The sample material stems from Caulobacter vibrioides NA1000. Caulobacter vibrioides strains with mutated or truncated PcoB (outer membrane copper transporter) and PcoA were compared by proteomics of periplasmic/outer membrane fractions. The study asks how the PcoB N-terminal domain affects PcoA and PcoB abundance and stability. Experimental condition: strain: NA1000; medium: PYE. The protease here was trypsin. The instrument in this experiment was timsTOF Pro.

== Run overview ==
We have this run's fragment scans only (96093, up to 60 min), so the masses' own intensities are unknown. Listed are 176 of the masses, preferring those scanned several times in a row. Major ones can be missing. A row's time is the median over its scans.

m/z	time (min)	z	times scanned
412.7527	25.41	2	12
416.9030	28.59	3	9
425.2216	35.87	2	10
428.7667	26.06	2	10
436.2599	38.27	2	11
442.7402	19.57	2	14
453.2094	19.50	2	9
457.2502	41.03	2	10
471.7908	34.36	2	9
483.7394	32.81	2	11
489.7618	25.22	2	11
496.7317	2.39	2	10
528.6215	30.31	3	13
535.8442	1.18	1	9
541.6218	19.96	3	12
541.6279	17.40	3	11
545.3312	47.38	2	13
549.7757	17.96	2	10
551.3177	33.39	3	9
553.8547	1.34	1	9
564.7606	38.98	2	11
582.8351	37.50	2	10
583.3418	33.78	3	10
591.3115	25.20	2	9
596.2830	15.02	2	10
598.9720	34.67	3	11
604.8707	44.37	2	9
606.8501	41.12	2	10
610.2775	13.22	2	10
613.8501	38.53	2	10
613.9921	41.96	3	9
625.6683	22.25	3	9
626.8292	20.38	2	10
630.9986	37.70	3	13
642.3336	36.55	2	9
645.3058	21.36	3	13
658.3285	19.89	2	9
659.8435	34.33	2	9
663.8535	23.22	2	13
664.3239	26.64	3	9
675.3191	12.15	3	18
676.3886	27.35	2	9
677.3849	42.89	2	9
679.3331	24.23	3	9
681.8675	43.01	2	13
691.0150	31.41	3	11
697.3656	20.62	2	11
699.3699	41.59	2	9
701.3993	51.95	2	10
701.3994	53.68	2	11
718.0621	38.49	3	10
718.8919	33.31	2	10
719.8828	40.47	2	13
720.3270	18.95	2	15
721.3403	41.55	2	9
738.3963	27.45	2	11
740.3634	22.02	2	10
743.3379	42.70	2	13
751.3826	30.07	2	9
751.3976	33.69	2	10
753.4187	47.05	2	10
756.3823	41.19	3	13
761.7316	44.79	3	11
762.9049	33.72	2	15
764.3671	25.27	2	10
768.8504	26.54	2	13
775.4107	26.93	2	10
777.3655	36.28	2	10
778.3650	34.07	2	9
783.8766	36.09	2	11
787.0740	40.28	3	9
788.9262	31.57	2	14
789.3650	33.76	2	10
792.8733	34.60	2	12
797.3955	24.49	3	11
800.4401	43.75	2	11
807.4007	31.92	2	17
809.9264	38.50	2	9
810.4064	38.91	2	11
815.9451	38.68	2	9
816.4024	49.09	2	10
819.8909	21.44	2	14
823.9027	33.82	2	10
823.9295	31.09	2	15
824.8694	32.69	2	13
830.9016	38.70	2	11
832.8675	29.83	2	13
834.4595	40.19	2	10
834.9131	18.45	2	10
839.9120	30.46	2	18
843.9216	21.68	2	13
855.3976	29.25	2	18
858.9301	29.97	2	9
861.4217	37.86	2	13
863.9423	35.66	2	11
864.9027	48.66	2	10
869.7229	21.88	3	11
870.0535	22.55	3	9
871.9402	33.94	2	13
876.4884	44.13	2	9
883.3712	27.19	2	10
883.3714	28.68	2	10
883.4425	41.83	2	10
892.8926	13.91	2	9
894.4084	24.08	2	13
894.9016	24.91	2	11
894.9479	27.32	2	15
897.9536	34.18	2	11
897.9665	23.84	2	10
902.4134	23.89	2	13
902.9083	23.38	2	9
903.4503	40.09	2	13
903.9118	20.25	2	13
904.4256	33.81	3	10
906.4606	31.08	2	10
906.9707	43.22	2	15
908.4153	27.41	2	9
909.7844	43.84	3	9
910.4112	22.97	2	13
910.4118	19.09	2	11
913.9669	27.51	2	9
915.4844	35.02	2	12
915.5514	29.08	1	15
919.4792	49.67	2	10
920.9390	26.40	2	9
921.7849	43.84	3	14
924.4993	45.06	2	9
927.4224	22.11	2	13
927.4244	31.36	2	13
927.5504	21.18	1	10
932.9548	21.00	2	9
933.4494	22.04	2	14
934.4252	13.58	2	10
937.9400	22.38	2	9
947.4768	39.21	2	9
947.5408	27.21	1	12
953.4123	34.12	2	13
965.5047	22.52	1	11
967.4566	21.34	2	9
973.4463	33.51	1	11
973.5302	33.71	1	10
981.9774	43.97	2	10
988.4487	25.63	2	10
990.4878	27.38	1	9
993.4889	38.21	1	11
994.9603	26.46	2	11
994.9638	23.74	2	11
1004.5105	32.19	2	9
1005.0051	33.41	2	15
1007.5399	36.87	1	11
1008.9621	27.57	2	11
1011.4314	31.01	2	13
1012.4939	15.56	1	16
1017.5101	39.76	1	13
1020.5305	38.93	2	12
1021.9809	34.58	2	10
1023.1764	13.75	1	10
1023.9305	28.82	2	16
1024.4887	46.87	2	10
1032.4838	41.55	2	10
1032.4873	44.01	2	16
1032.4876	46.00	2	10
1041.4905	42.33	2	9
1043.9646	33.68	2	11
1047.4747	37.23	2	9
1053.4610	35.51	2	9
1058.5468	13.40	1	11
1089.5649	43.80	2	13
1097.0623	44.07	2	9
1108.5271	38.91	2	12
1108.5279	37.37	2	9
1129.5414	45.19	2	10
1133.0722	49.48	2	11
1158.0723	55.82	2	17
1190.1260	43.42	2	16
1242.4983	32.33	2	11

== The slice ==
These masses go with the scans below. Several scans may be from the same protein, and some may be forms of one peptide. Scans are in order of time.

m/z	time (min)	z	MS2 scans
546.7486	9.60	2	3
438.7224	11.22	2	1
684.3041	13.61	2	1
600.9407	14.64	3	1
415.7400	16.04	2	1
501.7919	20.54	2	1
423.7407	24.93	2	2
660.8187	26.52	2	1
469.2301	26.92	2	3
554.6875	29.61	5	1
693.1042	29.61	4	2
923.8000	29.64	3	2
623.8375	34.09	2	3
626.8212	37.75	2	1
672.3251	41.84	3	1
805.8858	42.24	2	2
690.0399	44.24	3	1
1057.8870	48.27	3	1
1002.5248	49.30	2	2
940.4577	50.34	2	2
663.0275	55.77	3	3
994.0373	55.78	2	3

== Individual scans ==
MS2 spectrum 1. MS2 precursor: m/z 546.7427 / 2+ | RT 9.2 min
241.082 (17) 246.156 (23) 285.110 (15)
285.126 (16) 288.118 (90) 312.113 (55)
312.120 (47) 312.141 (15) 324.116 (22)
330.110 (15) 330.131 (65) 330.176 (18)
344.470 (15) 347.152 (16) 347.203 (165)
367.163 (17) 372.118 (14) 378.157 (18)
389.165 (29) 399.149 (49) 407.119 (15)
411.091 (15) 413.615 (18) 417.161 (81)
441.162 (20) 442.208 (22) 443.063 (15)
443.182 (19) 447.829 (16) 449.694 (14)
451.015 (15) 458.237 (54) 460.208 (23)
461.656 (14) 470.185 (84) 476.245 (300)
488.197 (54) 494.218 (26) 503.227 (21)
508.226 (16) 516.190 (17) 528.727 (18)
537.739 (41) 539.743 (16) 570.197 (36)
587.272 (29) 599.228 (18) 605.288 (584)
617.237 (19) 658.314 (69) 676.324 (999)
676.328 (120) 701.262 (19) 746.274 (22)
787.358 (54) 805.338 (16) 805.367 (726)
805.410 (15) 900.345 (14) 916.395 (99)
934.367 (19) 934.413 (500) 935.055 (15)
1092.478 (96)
Putative peptide: SAEEAEETAR [99%]
Assigned peaks: 805.367 is y7, 605.288 is y5, 934.413 is y8, 476.245 is y4, 347.203 is y3, 676.328 is y6, 916.395 is y8-H2O, 1092.478 is precursor, 288.118 is b3, 470.185 is b5-H2O, 417.161 is b4, 658.314 is y6-H2O, 330.131 is int. AEE, 488.197 is b5, 787.358 is y7-H2O, 458.237 is y4-H2O, 399.149 is b4-H2O, 312.120 is int. AEE-H2O, 537.739 is precursor-H2O 2+, 587.272 is y5-H2O, 389.165 is a4, 494.218 is y9-H2O 2+, 246.156 is y2, 503.227 is y9 2+, 617.237 is b6, 330.176 is y3-NH3, 599.228 is b6-H2O

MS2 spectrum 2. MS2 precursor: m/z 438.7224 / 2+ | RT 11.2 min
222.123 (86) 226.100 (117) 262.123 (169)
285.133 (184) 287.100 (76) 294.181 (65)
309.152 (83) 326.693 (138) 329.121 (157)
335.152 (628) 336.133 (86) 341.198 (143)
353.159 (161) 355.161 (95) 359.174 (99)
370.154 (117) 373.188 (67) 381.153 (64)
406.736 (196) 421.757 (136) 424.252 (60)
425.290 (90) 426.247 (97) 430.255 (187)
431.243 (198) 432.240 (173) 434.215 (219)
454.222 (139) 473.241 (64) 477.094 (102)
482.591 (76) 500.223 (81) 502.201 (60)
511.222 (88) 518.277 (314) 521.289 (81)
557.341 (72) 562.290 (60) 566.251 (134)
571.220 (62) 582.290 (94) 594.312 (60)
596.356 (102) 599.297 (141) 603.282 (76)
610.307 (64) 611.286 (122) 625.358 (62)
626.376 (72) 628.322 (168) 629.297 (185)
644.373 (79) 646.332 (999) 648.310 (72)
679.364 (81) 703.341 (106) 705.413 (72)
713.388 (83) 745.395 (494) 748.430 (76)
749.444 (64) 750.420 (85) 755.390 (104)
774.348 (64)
Putative peptide: MVQSHFK [99%]
Assigned peaks: 646.332 is y5, 745.395 is y6, 518.277 is y4, 431.243 is y3, 629.297 is y5-NH3, 628.322 is y5-H2O, 353.159 is int. QSH, 359.174 is b3, 500.223 is int. QSHF, 294.181 is y2

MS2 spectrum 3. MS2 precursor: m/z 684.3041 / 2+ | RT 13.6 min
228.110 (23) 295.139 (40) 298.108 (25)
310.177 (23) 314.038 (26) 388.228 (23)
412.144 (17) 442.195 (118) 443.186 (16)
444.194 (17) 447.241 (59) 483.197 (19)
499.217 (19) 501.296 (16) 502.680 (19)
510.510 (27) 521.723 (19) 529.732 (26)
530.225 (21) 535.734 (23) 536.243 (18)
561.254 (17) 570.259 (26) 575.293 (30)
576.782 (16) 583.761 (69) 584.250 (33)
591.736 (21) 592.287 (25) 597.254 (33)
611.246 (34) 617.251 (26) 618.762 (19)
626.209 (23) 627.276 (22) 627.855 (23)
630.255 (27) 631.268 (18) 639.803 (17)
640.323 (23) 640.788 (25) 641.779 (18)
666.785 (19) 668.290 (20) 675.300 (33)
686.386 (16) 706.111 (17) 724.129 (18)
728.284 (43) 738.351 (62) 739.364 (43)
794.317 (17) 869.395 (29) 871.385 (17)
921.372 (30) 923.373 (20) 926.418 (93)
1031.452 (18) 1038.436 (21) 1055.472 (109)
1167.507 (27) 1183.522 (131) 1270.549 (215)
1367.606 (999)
Putative peptide: PSQEGMYQHYK [99%]
Assigned peaks: 1367.606 is precursor, 1270.549 is y10, 1183.522 is y9, 442.195 is b4, 1055.472 is y8, 926.418 is y7, 583.761 is y9-NH3 2+, 738.351 is y5, 447.241 is y3, 295.139 is b3-H2O, 611.246 is b10 2+, 675.300 is precursor-H2O 2+, 921.372 is b8, 575.293 is y4, 869.395 is y6, 630.255 is b6, 310.177 is y2, 627.276 is y10-NH3 2+, 1038.436 is y8-NH3, 499.217 is b5

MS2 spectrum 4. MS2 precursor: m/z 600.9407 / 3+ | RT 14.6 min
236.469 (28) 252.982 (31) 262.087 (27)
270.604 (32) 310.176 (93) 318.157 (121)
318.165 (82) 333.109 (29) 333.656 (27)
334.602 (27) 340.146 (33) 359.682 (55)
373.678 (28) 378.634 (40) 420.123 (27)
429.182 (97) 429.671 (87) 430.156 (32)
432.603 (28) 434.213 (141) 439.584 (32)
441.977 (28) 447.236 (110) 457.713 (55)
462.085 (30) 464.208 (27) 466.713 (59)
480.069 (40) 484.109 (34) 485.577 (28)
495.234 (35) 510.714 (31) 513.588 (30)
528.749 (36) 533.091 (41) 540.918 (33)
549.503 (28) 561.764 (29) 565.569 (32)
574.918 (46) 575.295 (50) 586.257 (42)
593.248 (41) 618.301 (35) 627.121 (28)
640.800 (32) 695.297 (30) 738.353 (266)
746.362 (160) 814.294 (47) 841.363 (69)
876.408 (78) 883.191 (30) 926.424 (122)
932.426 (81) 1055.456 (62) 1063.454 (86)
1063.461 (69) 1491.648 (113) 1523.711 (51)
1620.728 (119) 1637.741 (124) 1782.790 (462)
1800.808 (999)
Compared with scan 3, this peptide measures about 433.21 Da heavier. The peaks in common include that scan's y2, y3, y4, y5, y7 and y8. Moved by the same mass: scan 3's b5 to 932.426 (b8 here), b6 to 1063.461 (b9 here).
Putative peptide: YNRPSQEGMYQHYK [99%]
Assigned peaks: 1800.808 is precursor, 738.353 is y5, 746.362 is b6, 434.213 is b3, 1637.741 is y13, 926.424 is y7, 1620.728 is y13-NH3, 1491.648 is b12, 447.236 is y3, 310.176 is y2, 932.426 is b8, 1063.461 is b9, 1055.456 is y8, 466.713 is b8 2+, 457.713 is b8-H2O 2+, 1523.711 is y12, 575.295 is y4, 618.301 is b5, 373.678 is b6 2+

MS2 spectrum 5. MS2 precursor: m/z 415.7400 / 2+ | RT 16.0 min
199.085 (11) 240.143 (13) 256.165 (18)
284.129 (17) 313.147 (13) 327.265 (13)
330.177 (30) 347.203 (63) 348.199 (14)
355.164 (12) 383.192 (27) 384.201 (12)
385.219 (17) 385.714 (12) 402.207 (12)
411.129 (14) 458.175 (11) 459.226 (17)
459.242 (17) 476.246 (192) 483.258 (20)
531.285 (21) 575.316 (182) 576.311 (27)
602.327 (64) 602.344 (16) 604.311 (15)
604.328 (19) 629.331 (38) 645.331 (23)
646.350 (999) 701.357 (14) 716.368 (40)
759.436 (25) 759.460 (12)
Putative peptide: AIAVETAR [99%]
Assigned peaks: 646.350 is y6, 476.246 is y4, 575.316 is y5, 347.203 is y3, 629.331 is y6-NH3, 330.177 is y3-NH3, 759.436 is y7, 256.165 is b3

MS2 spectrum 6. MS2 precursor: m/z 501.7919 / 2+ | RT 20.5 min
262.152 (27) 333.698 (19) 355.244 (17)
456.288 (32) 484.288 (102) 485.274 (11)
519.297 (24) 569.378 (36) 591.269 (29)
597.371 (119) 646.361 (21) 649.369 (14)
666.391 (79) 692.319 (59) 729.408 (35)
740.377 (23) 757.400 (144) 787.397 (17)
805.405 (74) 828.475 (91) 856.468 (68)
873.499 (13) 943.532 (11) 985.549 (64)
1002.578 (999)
Putative peptide: RVVELC[Carbamidomethyl]VK [99%]
Assigned peaks: 1002.578 is precursor, 757.400 is b6, 597.371 is b5, 484.288 is b4, 828.475 is a7, 856.468 is b7, 569.378 is a5, 729.408 is a6, 456.288 is a4, 519.297 is y4, 740.377 is b6-NH3, 355.244 is b3

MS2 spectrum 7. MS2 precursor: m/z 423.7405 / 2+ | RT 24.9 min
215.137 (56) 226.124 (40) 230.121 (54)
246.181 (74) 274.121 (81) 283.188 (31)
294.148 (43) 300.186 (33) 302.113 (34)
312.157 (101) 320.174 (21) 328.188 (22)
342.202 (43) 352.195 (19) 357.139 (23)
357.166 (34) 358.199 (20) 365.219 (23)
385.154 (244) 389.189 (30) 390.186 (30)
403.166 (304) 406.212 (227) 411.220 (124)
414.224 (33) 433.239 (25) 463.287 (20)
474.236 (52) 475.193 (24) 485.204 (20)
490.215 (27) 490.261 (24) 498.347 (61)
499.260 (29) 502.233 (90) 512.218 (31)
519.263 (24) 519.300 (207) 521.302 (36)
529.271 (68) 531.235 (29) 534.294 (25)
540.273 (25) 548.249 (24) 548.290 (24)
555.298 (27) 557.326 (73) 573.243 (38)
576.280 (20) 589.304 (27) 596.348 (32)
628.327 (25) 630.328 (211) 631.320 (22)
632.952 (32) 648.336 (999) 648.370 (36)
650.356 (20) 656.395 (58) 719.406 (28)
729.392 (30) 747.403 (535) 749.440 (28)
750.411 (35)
Putative peptide: VVELC[Carbamidomethyl]VK [99%]
Assigned peaks: 648.336 is y5, 747.403 is y6, 403.166 is int. ELC[Carbamidomethyl], 385.154 is int. ELC[Carbamidomethyl]-H2O, 406.212 is y3, 630.328 is y5-H2O, 519.300 is y4, 502.233 is int. VELC[Carbamidomethyl], 274.121 is int. LC[Carbamidomethyl], 246.181 is y2, 342.202 is int. VEL, 300.186 is a3, 389.189 is y3-NH3, 729.392 is y6-H2O, 328.188 is b3, 631.320 is y5-NH3

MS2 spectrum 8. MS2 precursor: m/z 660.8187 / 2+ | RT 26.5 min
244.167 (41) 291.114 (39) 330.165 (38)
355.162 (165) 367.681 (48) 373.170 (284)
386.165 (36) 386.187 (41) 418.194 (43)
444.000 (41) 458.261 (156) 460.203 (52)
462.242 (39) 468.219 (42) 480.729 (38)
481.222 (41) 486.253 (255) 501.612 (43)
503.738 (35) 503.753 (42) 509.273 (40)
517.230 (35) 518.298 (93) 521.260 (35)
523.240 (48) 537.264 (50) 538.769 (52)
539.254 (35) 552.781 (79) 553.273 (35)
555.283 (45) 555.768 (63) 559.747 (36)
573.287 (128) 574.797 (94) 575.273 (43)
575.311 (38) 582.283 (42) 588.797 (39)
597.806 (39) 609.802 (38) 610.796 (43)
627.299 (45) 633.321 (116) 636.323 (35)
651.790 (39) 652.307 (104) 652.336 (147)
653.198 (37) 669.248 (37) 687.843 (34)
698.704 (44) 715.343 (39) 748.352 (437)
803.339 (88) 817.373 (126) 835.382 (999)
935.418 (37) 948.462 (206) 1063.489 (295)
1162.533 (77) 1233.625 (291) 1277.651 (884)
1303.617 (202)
Putative peptide: TGVDISN[Deamidated]DTLER [99%]
Assigned peaks: 835.382 is y7, 748.352 is y6, 1063.489 is y9, 373.170 is b4, 486.253 is b5, 948.462 is y8, 355.162 is b4-H2O, 458.261 is a5, 573.287 is b6, 817.373 is y7-H2O, 633.321 is y5, 652.307 is precursor-NH3 2+, 518.298 is y4, 803.339 is b8, 523.240 is y9-H2O 2+, 555.283 is b6-H2O, 418.194 is y7 2+, 330.165 is int. DTL

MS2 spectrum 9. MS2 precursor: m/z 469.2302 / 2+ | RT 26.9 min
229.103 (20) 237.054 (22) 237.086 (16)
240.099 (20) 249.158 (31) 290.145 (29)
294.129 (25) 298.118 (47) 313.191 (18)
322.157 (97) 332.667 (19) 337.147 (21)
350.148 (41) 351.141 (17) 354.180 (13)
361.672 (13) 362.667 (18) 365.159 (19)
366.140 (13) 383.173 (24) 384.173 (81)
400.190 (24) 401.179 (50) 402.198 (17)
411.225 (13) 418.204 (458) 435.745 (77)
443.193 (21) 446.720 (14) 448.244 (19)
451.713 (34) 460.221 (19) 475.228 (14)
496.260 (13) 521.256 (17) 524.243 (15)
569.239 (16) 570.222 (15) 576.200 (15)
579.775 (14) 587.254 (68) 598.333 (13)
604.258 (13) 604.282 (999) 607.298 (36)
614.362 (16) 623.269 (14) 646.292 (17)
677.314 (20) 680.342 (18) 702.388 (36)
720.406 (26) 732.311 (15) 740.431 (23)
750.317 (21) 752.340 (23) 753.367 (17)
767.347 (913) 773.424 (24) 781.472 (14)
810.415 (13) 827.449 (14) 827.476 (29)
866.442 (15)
Putative peptide: GLYWQDR [98%]
Assigned peaks: 604.282 is y4, 767.347 is y5, 418.204 is y3, 322.157 is int. YW-CO, 384.173 is y5 2+, 587.254 is y4-NH3, 401.179 is y3-NH3, 350.148 is int. YW, 290.145 is y2, 294.129 is y4-NH3 2+, 400.190 is y3-H2O, 750.317 is y5-NH3, 460.221 is precursor-H2O 2+

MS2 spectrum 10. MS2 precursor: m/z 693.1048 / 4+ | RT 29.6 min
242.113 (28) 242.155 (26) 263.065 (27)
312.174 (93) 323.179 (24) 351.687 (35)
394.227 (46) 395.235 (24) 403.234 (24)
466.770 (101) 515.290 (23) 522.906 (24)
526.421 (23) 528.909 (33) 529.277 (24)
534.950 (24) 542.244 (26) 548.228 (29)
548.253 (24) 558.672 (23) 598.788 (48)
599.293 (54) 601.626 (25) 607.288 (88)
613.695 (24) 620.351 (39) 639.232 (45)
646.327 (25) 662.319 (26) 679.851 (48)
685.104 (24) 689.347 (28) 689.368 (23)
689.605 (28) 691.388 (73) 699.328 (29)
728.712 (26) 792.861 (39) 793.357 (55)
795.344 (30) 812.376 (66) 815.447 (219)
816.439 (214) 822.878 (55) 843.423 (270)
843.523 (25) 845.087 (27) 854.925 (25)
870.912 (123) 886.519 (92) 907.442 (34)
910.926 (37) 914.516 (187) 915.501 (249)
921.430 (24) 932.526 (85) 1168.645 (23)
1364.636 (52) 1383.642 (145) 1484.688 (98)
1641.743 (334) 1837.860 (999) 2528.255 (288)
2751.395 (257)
Putative peptide: QIAGGVHGLVPVGTTGETSTLSHEEHR [90%]
Assigned peaks: 1837.860 is y17, 1641.743 is y15, 2528.255 is y25, 843.423 is y25 3+, 915.501 is b10-NH3, 815.447 is b9-H2O, 816.439 is b9-NH3, 914.516 is b10-H2O, 870.912 is y16 2+, 466.770 is b10 2+, 312.174 is y2, 932.526 is b10, 812.376 is y15-H2O 2+, 793.357 is y14 2+ M+1, 599.293 is y10 2+ M+1, 1364.636 is y12-H2O, 598.788 is y10 2+, 792.861 is y14 2+, 910.926 is y17-NH3 2+, 351.687 is b8-H2O 2+, 907.442 is y7, 528.909 is y14 3+, 646.327 is y18 3+, 323.179 is b7-H2O 2+, 548.253 is y9 2+, 515.290 is b11 2+, 1168.645 is b13-NH3

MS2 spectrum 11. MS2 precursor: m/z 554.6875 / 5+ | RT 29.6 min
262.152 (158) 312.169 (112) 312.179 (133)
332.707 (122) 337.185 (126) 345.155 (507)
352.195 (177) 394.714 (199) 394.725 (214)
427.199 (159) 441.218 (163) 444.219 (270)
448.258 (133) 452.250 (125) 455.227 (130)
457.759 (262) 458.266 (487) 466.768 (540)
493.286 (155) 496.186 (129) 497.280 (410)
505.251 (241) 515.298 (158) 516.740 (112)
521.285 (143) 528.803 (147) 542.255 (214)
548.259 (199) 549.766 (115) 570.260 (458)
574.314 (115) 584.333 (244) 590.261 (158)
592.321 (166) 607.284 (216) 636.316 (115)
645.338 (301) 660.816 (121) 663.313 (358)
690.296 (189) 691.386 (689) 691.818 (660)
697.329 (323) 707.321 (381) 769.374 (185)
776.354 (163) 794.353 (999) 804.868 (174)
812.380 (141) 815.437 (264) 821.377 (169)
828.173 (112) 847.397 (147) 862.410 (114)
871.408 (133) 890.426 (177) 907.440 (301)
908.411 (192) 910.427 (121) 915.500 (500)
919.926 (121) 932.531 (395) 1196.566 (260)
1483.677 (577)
Same neutral mass as scan 10, at another charge and at about the same time. The peaks in common include scan 10's b10, b10 2+, b11 2+, y2, y7 and y9 2+.
Putative peptide: QIAGGVHGLVPVGTTGETSTLSHEEHR [99%]
Assigned peaks: 794.353 is y6, 691.818 is y12 2+, 1483.677 is y13, 466.768 is b10 2+, 345.155 is y5-H2O 2+, 915.500 is b10-NH3, 570.260 is y4, 932.531 is b10, 707.321 is y5, 663.313 is y11 2+, 645.338 is b7-H2O, 907.440 is y7, 457.759 is b10-H2O 2+, 1196.566 is y10, 584.333 is b13-H2O 2+, 548.259 is y9 2+, 690.296 is y5-NH3, 352.195 is b4-H2O, 821.377 is y15 2+, 441.218 is y3, 776.354 is y6-H2O, 515.298 is b11 2+, 812.380 is y15-H2O 2+, 312.179 is y2, 910.427 is y17-H2O 2+, 862.410 is y16-NH3 2+

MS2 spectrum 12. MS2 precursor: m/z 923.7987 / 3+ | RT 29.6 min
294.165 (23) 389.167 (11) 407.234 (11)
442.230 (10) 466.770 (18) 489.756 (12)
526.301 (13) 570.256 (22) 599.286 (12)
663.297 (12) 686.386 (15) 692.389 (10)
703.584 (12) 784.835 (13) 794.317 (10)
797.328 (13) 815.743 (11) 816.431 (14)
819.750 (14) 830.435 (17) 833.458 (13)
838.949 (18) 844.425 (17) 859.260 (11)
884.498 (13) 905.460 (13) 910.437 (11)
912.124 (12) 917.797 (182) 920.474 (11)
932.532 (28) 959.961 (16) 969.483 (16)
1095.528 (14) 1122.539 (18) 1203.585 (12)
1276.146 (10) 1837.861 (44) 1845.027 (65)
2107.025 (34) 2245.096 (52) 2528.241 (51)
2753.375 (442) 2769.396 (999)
The same neutral mass as scan 10, in a different charge state and at about the same time. Recurring here: that scan's b10, b10 2+, y17 and y25.
Putative peptide: QIAGGVHGLVPVGTTGETSTLSHEEHR [90%]
Assigned peaks: 2769.396 is precursor, 917.797 is precursor-H2O 3+, 2528.241 is y25, 1837.861 is y17, 2107.025 is y20, 932.532 is b10, 294.165 is y2-H2O, 570.256 is y4, 466.770 is b10 2+, 1122.539 is y21 2+, 959.961 is y18-H2O 2+, 1095.528 is y9, 816.431 is b9-NH3, 526.301 is b6, 833.458 is b9, 663.297 is y11 2+, 389.167 is y6-NH3 2+, 910.437 is y17-H2O 2+

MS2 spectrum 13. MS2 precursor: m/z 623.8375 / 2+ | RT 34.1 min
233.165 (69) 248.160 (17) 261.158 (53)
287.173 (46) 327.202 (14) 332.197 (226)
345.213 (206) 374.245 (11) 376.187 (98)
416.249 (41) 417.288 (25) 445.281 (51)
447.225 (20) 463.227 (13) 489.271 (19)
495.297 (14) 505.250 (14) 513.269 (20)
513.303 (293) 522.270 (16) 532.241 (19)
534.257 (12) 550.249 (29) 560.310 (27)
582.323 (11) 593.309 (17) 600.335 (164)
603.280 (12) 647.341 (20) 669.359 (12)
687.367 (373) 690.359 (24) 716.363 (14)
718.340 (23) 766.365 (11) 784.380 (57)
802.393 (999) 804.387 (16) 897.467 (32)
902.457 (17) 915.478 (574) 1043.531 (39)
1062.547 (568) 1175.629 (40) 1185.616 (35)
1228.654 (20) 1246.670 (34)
Putative peptide: ALFLDSSPAPTK [99%]
Assigned peaks: 802.393 is y8, 915.478 is y9, 1062.547 is y10, 687.367 is y7, 513.303 is y5, 332.197 is b3, 345.213 is y3, 600.335 is y6, 376.187 is int. FLD, 233.165 is int. LF-CO, 784.380 is y8-H2O, 261.158 is int. LF, 445.281 is b4, 416.249 is y4, 1175.629 is y11, 1246.670 is precursor, 897.467 is y9-H2O, 560.310 is b5, 417.288 is a4, 647.341 is b6, 489.271 is int. LFLD, 248.160 is y2, 902.457 is b9, 495.297 is y5-H2O, 327.202 is y3-H2O, 716.363 is b7-H2O, 669.359 is y7-H2O, 374.245 is int. LFL, 582.323 is y6-H2O

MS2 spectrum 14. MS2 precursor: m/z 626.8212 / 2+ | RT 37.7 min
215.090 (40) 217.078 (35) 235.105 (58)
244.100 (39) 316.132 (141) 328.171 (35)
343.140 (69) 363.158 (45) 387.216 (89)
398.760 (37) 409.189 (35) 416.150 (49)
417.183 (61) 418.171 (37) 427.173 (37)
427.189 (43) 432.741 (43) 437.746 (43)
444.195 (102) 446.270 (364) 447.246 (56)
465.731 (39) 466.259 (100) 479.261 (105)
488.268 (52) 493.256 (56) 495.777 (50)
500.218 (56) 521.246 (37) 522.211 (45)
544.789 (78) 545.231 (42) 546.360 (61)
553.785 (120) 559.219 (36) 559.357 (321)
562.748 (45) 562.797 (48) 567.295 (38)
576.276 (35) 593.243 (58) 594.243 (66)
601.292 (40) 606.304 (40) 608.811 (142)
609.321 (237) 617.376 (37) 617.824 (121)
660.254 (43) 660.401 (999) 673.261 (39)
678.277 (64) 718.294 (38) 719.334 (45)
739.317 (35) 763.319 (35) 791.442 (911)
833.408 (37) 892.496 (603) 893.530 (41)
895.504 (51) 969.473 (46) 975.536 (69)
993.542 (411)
Putative peptide: GAMTTMTLSLAR [99%]
Assigned peaks: 660.401 is y6, 791.442 is y7, 892.496 is y8, 993.542 is y9, 446.270 is y4, 559.357 is y5, 617.824 is precursor-H2O 2+, 553.785 is y10-H2O 2+, 444.195 is b5-H2O, 387.216 is y7-H2O 2+, 343.140 is b4-H2O, 975.536 is y9-H2O, 593.243 is b6, 488.268 is y9-H2O 2+, 562.797 is y10 2+, 437.746 is y8-H2O 2+

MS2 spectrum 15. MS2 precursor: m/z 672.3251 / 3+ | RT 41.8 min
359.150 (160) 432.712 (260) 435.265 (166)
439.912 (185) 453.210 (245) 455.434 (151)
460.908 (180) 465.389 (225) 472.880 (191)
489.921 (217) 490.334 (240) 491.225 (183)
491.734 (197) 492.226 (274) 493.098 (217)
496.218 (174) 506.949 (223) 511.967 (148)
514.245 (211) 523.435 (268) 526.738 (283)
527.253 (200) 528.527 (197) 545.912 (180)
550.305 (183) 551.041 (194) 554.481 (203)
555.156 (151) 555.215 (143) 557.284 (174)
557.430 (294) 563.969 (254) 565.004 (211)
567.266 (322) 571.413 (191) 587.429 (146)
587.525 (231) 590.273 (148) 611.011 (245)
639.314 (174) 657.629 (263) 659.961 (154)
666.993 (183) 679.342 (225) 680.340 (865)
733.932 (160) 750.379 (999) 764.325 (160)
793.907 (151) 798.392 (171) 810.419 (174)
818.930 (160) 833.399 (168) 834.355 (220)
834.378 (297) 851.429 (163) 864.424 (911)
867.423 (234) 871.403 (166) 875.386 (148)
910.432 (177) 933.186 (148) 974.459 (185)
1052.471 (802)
Putative peptide: FAPNHADLDAVNAEDFLR [90%]
Assigned peaks: 750.379 is y6, 864.424 is y7, 680.340 is y12-H2O 2+, 1052.471 is b10, 567.266 is b5, 526.738 is b10 2+, 432.712 is y7 2+, 679.342 is y5, 491.225 is b9 2+, 550.305 is y4, 435.265 is y3

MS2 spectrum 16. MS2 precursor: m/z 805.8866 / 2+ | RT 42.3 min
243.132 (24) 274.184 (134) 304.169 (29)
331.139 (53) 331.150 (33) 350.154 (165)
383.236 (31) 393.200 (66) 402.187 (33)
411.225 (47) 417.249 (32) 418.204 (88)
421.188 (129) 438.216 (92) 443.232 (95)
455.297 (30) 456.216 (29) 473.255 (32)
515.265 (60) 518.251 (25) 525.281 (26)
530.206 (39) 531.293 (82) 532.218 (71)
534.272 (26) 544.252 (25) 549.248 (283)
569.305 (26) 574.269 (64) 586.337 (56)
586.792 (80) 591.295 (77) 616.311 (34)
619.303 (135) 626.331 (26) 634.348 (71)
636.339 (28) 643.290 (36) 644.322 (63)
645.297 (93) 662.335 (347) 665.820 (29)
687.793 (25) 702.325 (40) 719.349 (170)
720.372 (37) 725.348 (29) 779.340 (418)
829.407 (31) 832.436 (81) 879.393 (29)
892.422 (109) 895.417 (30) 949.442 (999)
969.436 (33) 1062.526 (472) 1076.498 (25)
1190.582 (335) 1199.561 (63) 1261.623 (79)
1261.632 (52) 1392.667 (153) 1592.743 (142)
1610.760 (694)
Putative peptide: FAMAQLGLC[Carbamidomethyl]TEDVR [99%]
Assigned peaks: 949.442 is y8, 1610.760 is precursor, 1062.526 is y9, 779.340 is y6, 662.335 is b6, 1190.582 is y10, 549.248 is b5, 719.349 is b7, 350.154 is b3, 1392.667 is y12, 619.303 is y5, 274.184 is y2, 421.188 is b4, 892.422 is y7, 645.297 is b6-NH3, 832.436 is b8, 586.792 is y10-H2O 2+, 1261.623 is y11, 532.218 is b5-NH3, 644.322 is b6-H2O, 702.325 is b7-NH3, 1076.498 is b10-NH3, 518.251 is y4

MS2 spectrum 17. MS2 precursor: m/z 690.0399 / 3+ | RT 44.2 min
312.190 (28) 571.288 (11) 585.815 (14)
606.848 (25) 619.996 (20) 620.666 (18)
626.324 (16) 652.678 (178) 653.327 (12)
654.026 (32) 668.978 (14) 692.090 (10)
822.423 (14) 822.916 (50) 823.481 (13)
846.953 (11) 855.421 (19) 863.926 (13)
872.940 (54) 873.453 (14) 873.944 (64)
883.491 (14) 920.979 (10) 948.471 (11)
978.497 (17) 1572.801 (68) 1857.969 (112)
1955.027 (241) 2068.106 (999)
Putative peptide: LPITAC[Carbamidomethyl]AEGVRPAILEAMR [90%]
Assigned peaks: 2068.106 is precursor, 1955.027 is y18, 1857.969 is y17, 1572.801 is y14, 872.940 is y16 2+, 312.190 is int. PIT, 606.848 is y11 2+, 619.996 is y17 3+, 822.423 is y15 2+, 920.979 is y17-NH3 2+

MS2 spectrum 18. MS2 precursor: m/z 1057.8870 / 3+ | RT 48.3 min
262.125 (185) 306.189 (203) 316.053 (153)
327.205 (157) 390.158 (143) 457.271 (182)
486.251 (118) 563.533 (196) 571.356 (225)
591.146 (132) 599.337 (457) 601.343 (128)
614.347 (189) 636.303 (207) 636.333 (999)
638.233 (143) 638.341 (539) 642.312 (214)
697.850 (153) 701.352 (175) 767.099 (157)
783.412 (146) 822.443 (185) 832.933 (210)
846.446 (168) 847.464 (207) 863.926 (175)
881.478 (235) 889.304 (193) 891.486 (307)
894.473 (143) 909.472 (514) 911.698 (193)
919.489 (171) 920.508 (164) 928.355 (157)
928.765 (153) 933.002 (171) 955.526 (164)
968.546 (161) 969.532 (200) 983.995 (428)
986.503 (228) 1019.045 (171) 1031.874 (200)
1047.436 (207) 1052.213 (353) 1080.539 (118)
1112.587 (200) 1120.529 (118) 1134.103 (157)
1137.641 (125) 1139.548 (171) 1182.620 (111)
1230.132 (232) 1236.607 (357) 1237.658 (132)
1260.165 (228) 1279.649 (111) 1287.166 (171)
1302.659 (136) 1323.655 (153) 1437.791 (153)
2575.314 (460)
Putative peptide: TLLEAAPSPGAVVNTSSIAGVVGNGSSVPYAASK [60%]; anything else [40%]
Assigned peaks: 636.333 is y6, 909.472 is y9, 599.337 is b6, 1236.607 is y13, 1052.213 is precursor-NH3 3+, 1230.132 is y27-NH3 2+, 822.443 is y8, 457.271 is b4, 919.489 is b10-H2O, 1287.166 is y28 2+, 327.205 is int. GAVV, 783.412 is b8, 1080.539 is y11, 1120.529 is y12-NH3

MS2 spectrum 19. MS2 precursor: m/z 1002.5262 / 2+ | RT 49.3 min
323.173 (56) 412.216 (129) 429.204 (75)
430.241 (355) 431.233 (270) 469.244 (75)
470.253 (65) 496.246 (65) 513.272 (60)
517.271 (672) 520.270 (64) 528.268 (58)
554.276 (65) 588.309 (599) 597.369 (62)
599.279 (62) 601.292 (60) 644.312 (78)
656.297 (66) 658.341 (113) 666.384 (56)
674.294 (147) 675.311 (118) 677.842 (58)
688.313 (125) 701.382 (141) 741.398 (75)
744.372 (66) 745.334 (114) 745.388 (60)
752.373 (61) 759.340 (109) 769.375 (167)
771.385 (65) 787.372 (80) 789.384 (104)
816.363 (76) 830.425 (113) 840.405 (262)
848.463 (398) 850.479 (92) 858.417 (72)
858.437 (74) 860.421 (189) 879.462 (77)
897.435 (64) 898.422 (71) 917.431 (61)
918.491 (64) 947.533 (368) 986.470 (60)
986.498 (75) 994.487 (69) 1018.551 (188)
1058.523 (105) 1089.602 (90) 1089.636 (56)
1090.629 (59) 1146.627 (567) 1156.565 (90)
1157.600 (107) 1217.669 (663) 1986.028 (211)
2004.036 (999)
Putative peptide: VASTAEDIAGAAVFLASPASR [99%]
Assigned peaks: 2004.036 is precursor, 517.271 is y5, 1217.669 is y13, 588.309 is y6, 1146.627 is y12, 848.463 is y8, 947.533 is y9, 430.241 is y4, 840.405 is b9-H2O, 1018.551 is y10, 769.375 is b8-H2O, 674.294 is b7, 701.382 is y7, 412.216 is b5-H2O, 830.425 is a9, 1089.602 is y11, 1156.565 is b13, 787.372 is b8, 858.417 is b9, 656.297 is b7-H2O, 897.435 is b10-H2O, 986.470 is b11

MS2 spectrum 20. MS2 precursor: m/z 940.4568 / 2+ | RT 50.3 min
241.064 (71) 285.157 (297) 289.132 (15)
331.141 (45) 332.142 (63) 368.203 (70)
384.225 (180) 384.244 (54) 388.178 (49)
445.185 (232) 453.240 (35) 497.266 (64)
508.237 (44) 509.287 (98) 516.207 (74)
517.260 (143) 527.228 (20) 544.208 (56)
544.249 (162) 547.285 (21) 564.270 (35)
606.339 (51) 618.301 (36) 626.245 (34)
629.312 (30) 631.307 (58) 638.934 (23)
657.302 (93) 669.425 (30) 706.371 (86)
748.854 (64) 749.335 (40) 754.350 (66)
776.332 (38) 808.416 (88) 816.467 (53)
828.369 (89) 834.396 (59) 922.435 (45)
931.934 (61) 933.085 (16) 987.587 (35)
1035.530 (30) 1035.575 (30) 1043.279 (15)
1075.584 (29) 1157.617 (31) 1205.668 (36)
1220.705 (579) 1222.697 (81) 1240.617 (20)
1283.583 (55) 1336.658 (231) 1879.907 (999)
Putative peptide: VNAVC[Carbamidomethyl]PGFIDTPWFEK [90%]
Assigned peaks: 1879.907 is precursor, 285.157 is b3, 445.185 is int. NAVC[Carbamidomethyl], 1336.658 is y11, 384.225 is b4, 544.249 is b5, 828.369 is b8-NH3, 748.854 is y12 2+, 931.934 is precursor-NH3 2+, 631.307 is int. PGFIDT, 922.435 is y7, 1035.530 is y8, 527.228 is b5-NH3

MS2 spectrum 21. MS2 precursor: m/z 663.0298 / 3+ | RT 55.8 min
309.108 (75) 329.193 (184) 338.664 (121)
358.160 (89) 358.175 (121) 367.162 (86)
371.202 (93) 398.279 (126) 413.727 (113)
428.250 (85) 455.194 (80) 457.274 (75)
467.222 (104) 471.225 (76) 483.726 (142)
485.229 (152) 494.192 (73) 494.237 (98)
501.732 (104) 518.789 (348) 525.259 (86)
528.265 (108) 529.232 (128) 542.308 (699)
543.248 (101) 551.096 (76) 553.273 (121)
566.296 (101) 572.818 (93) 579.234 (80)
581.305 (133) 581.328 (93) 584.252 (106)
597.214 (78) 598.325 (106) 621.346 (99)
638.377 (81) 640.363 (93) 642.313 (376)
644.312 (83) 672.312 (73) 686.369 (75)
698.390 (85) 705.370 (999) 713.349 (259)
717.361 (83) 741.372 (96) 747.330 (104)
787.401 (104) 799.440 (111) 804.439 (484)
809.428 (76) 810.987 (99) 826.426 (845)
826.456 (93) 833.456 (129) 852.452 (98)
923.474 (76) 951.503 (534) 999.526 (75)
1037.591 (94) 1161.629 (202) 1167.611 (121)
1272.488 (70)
Putative peptide: AINDAVELPIFVYNVPGR [99%]
Assigned peaks: 705.370 is y6, 826.426 is b8, 542.308 is y5, 951.503 is y8, 804.439 is y7, 713.349 is b7, 1161.629 is y10, 329.193 is y3, 485.229 is b5, 467.222 is b5-H2O, 787.401 is y7-NH3, 566.296 is b6-H2O, 572.818 is y10-NH3 2+, 581.328 is y10 2+, 923.474 is b9

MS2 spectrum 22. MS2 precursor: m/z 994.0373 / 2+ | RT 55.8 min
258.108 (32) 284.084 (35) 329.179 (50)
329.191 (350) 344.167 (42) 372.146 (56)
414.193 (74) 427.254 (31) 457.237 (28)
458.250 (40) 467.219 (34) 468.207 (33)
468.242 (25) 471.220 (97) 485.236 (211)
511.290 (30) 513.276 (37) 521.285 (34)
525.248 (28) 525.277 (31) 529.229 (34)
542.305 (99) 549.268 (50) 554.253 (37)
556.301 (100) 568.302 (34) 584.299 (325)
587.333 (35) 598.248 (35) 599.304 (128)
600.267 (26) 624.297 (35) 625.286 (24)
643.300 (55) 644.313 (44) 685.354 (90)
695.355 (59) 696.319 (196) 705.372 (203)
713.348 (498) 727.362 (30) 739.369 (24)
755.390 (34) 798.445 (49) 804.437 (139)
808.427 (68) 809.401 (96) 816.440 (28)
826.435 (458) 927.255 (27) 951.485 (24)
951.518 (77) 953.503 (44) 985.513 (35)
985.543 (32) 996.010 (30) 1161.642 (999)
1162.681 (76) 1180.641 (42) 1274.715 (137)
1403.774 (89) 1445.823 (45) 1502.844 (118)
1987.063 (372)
The same neutral mass as scan 21, at another charge and at about the same time. Recurring here: scan 21's b7, b8, y3, y5, y6, y7, y8 and y10.
Putative peptide: AINDAVELPIFVYNVPGR [99%]
Assigned peaks: 1161.642 is y10, 713.348 is b7, 826.435 is b8, 1987.063 is precursor, 329.191 is y3, 584.299 is b6, 485.236 is b5, 705.372 is y6, 696.319 is b7-NH3, 804.437 is y7, 1274.715 is y11, 1502.844 is y13, 542.305 is y5, 809.401 is b8-NH3, 685.354 is a7, 1403.774 is y12, 951.518 is y8, 414.193 is b4, 808.427 is b8-H2O, 985.513 is precursor-NH3 2+, 467.219 is b5-H2O, 468.207 is b5-NH3, 525.277 is y5-NH3

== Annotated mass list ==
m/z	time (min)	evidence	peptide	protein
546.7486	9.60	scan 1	SAEEAEETAR	D-xylose 1-dehydrogenase (A0A0H3C9W0)
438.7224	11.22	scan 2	MVQSHFK	dapA
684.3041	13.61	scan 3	PSQEGMYQHYK	dapA
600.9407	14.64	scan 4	YNRPSQEGMYQHYK	dapA
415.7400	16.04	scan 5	AIAVETAR	D-xylose 1-dehydrogenase (A0A0H3C9W0)
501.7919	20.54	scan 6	RVVELC[Carbamidomethyl]VK	dapA
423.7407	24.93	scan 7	VVELC[Carbamidomethyl]VK	dapA
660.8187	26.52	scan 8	TGVDISN[Deamidated]DTLER	dapA
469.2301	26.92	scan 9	GLYWQDR	dapA
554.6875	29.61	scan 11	QIAGGVHGLVPVGTTGETSTLSHEEHR	dapA
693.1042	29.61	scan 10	QIAGGVHGLVPVGTTGETSTLSHEEHR	dapA
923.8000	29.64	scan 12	QIAGGVHGLVPVGTTGETSTLSHEEHR	dapA
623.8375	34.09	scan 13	ALFLDSSPAPTK	dapA
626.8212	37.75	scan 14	GAMTTMTLSLAR	D-xylose 1-dehydrogenase (A0A0H3C9W0)
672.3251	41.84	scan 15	FAPNHADLDAVNAEDFLR	D-xylose 1-dehydrogenase (A0A0H3C9W0)
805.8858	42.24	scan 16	FAMAQLGLC[Carbamidomethyl]TEDVR	dapA
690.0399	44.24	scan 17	LPITAC[Carbamidomethyl]AEGVRPAILEAMR	dapA
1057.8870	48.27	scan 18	TLLEAAPSPGAVVNTSSIAGVVGNGSSVPYAASK (uncertain)	D-xylose 1-dehydrogenase (A0A0H3C9W0), if the peptide is right
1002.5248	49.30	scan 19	VASTAEDIAGAAVFLASPASR	D-xylose 1-dehydrogenase (A0A0H3C9W0)
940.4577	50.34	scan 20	VNAVC[Carbamidomethyl]PGFIDTPWFEK	D-xylose 1-dehydrogenase (A0A0H3C9W0)
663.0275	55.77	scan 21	AINDAVELPIFVYNVPGR	dapA
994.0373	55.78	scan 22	AINDAVELPIFVYNVPGR	dapA

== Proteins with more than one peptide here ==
- Scans 1, 5, 14, 15, 19 and 20: 6 peptides of D-xylose 1-dehydrogenase (CCNA_02738, A0A0H3C9W0). These scans cover residues 29-36, 49-58, 105-122, 174-185, 193-208 and 230-250 of its 273 residues. Scan 18 may belong here too.
- Scans 2, 3, 4, 6, 7, 8, 9, 10, 11, 12, 13, 16, 17, 21 and 22: 12 peptides of 4-hydroxy-tetrahydrodipicolinate synthase (dapA, Q9A900). These scans cover residues 1-7, 34-68, 110-153, 232-238 and 245-289 of its 294 residues.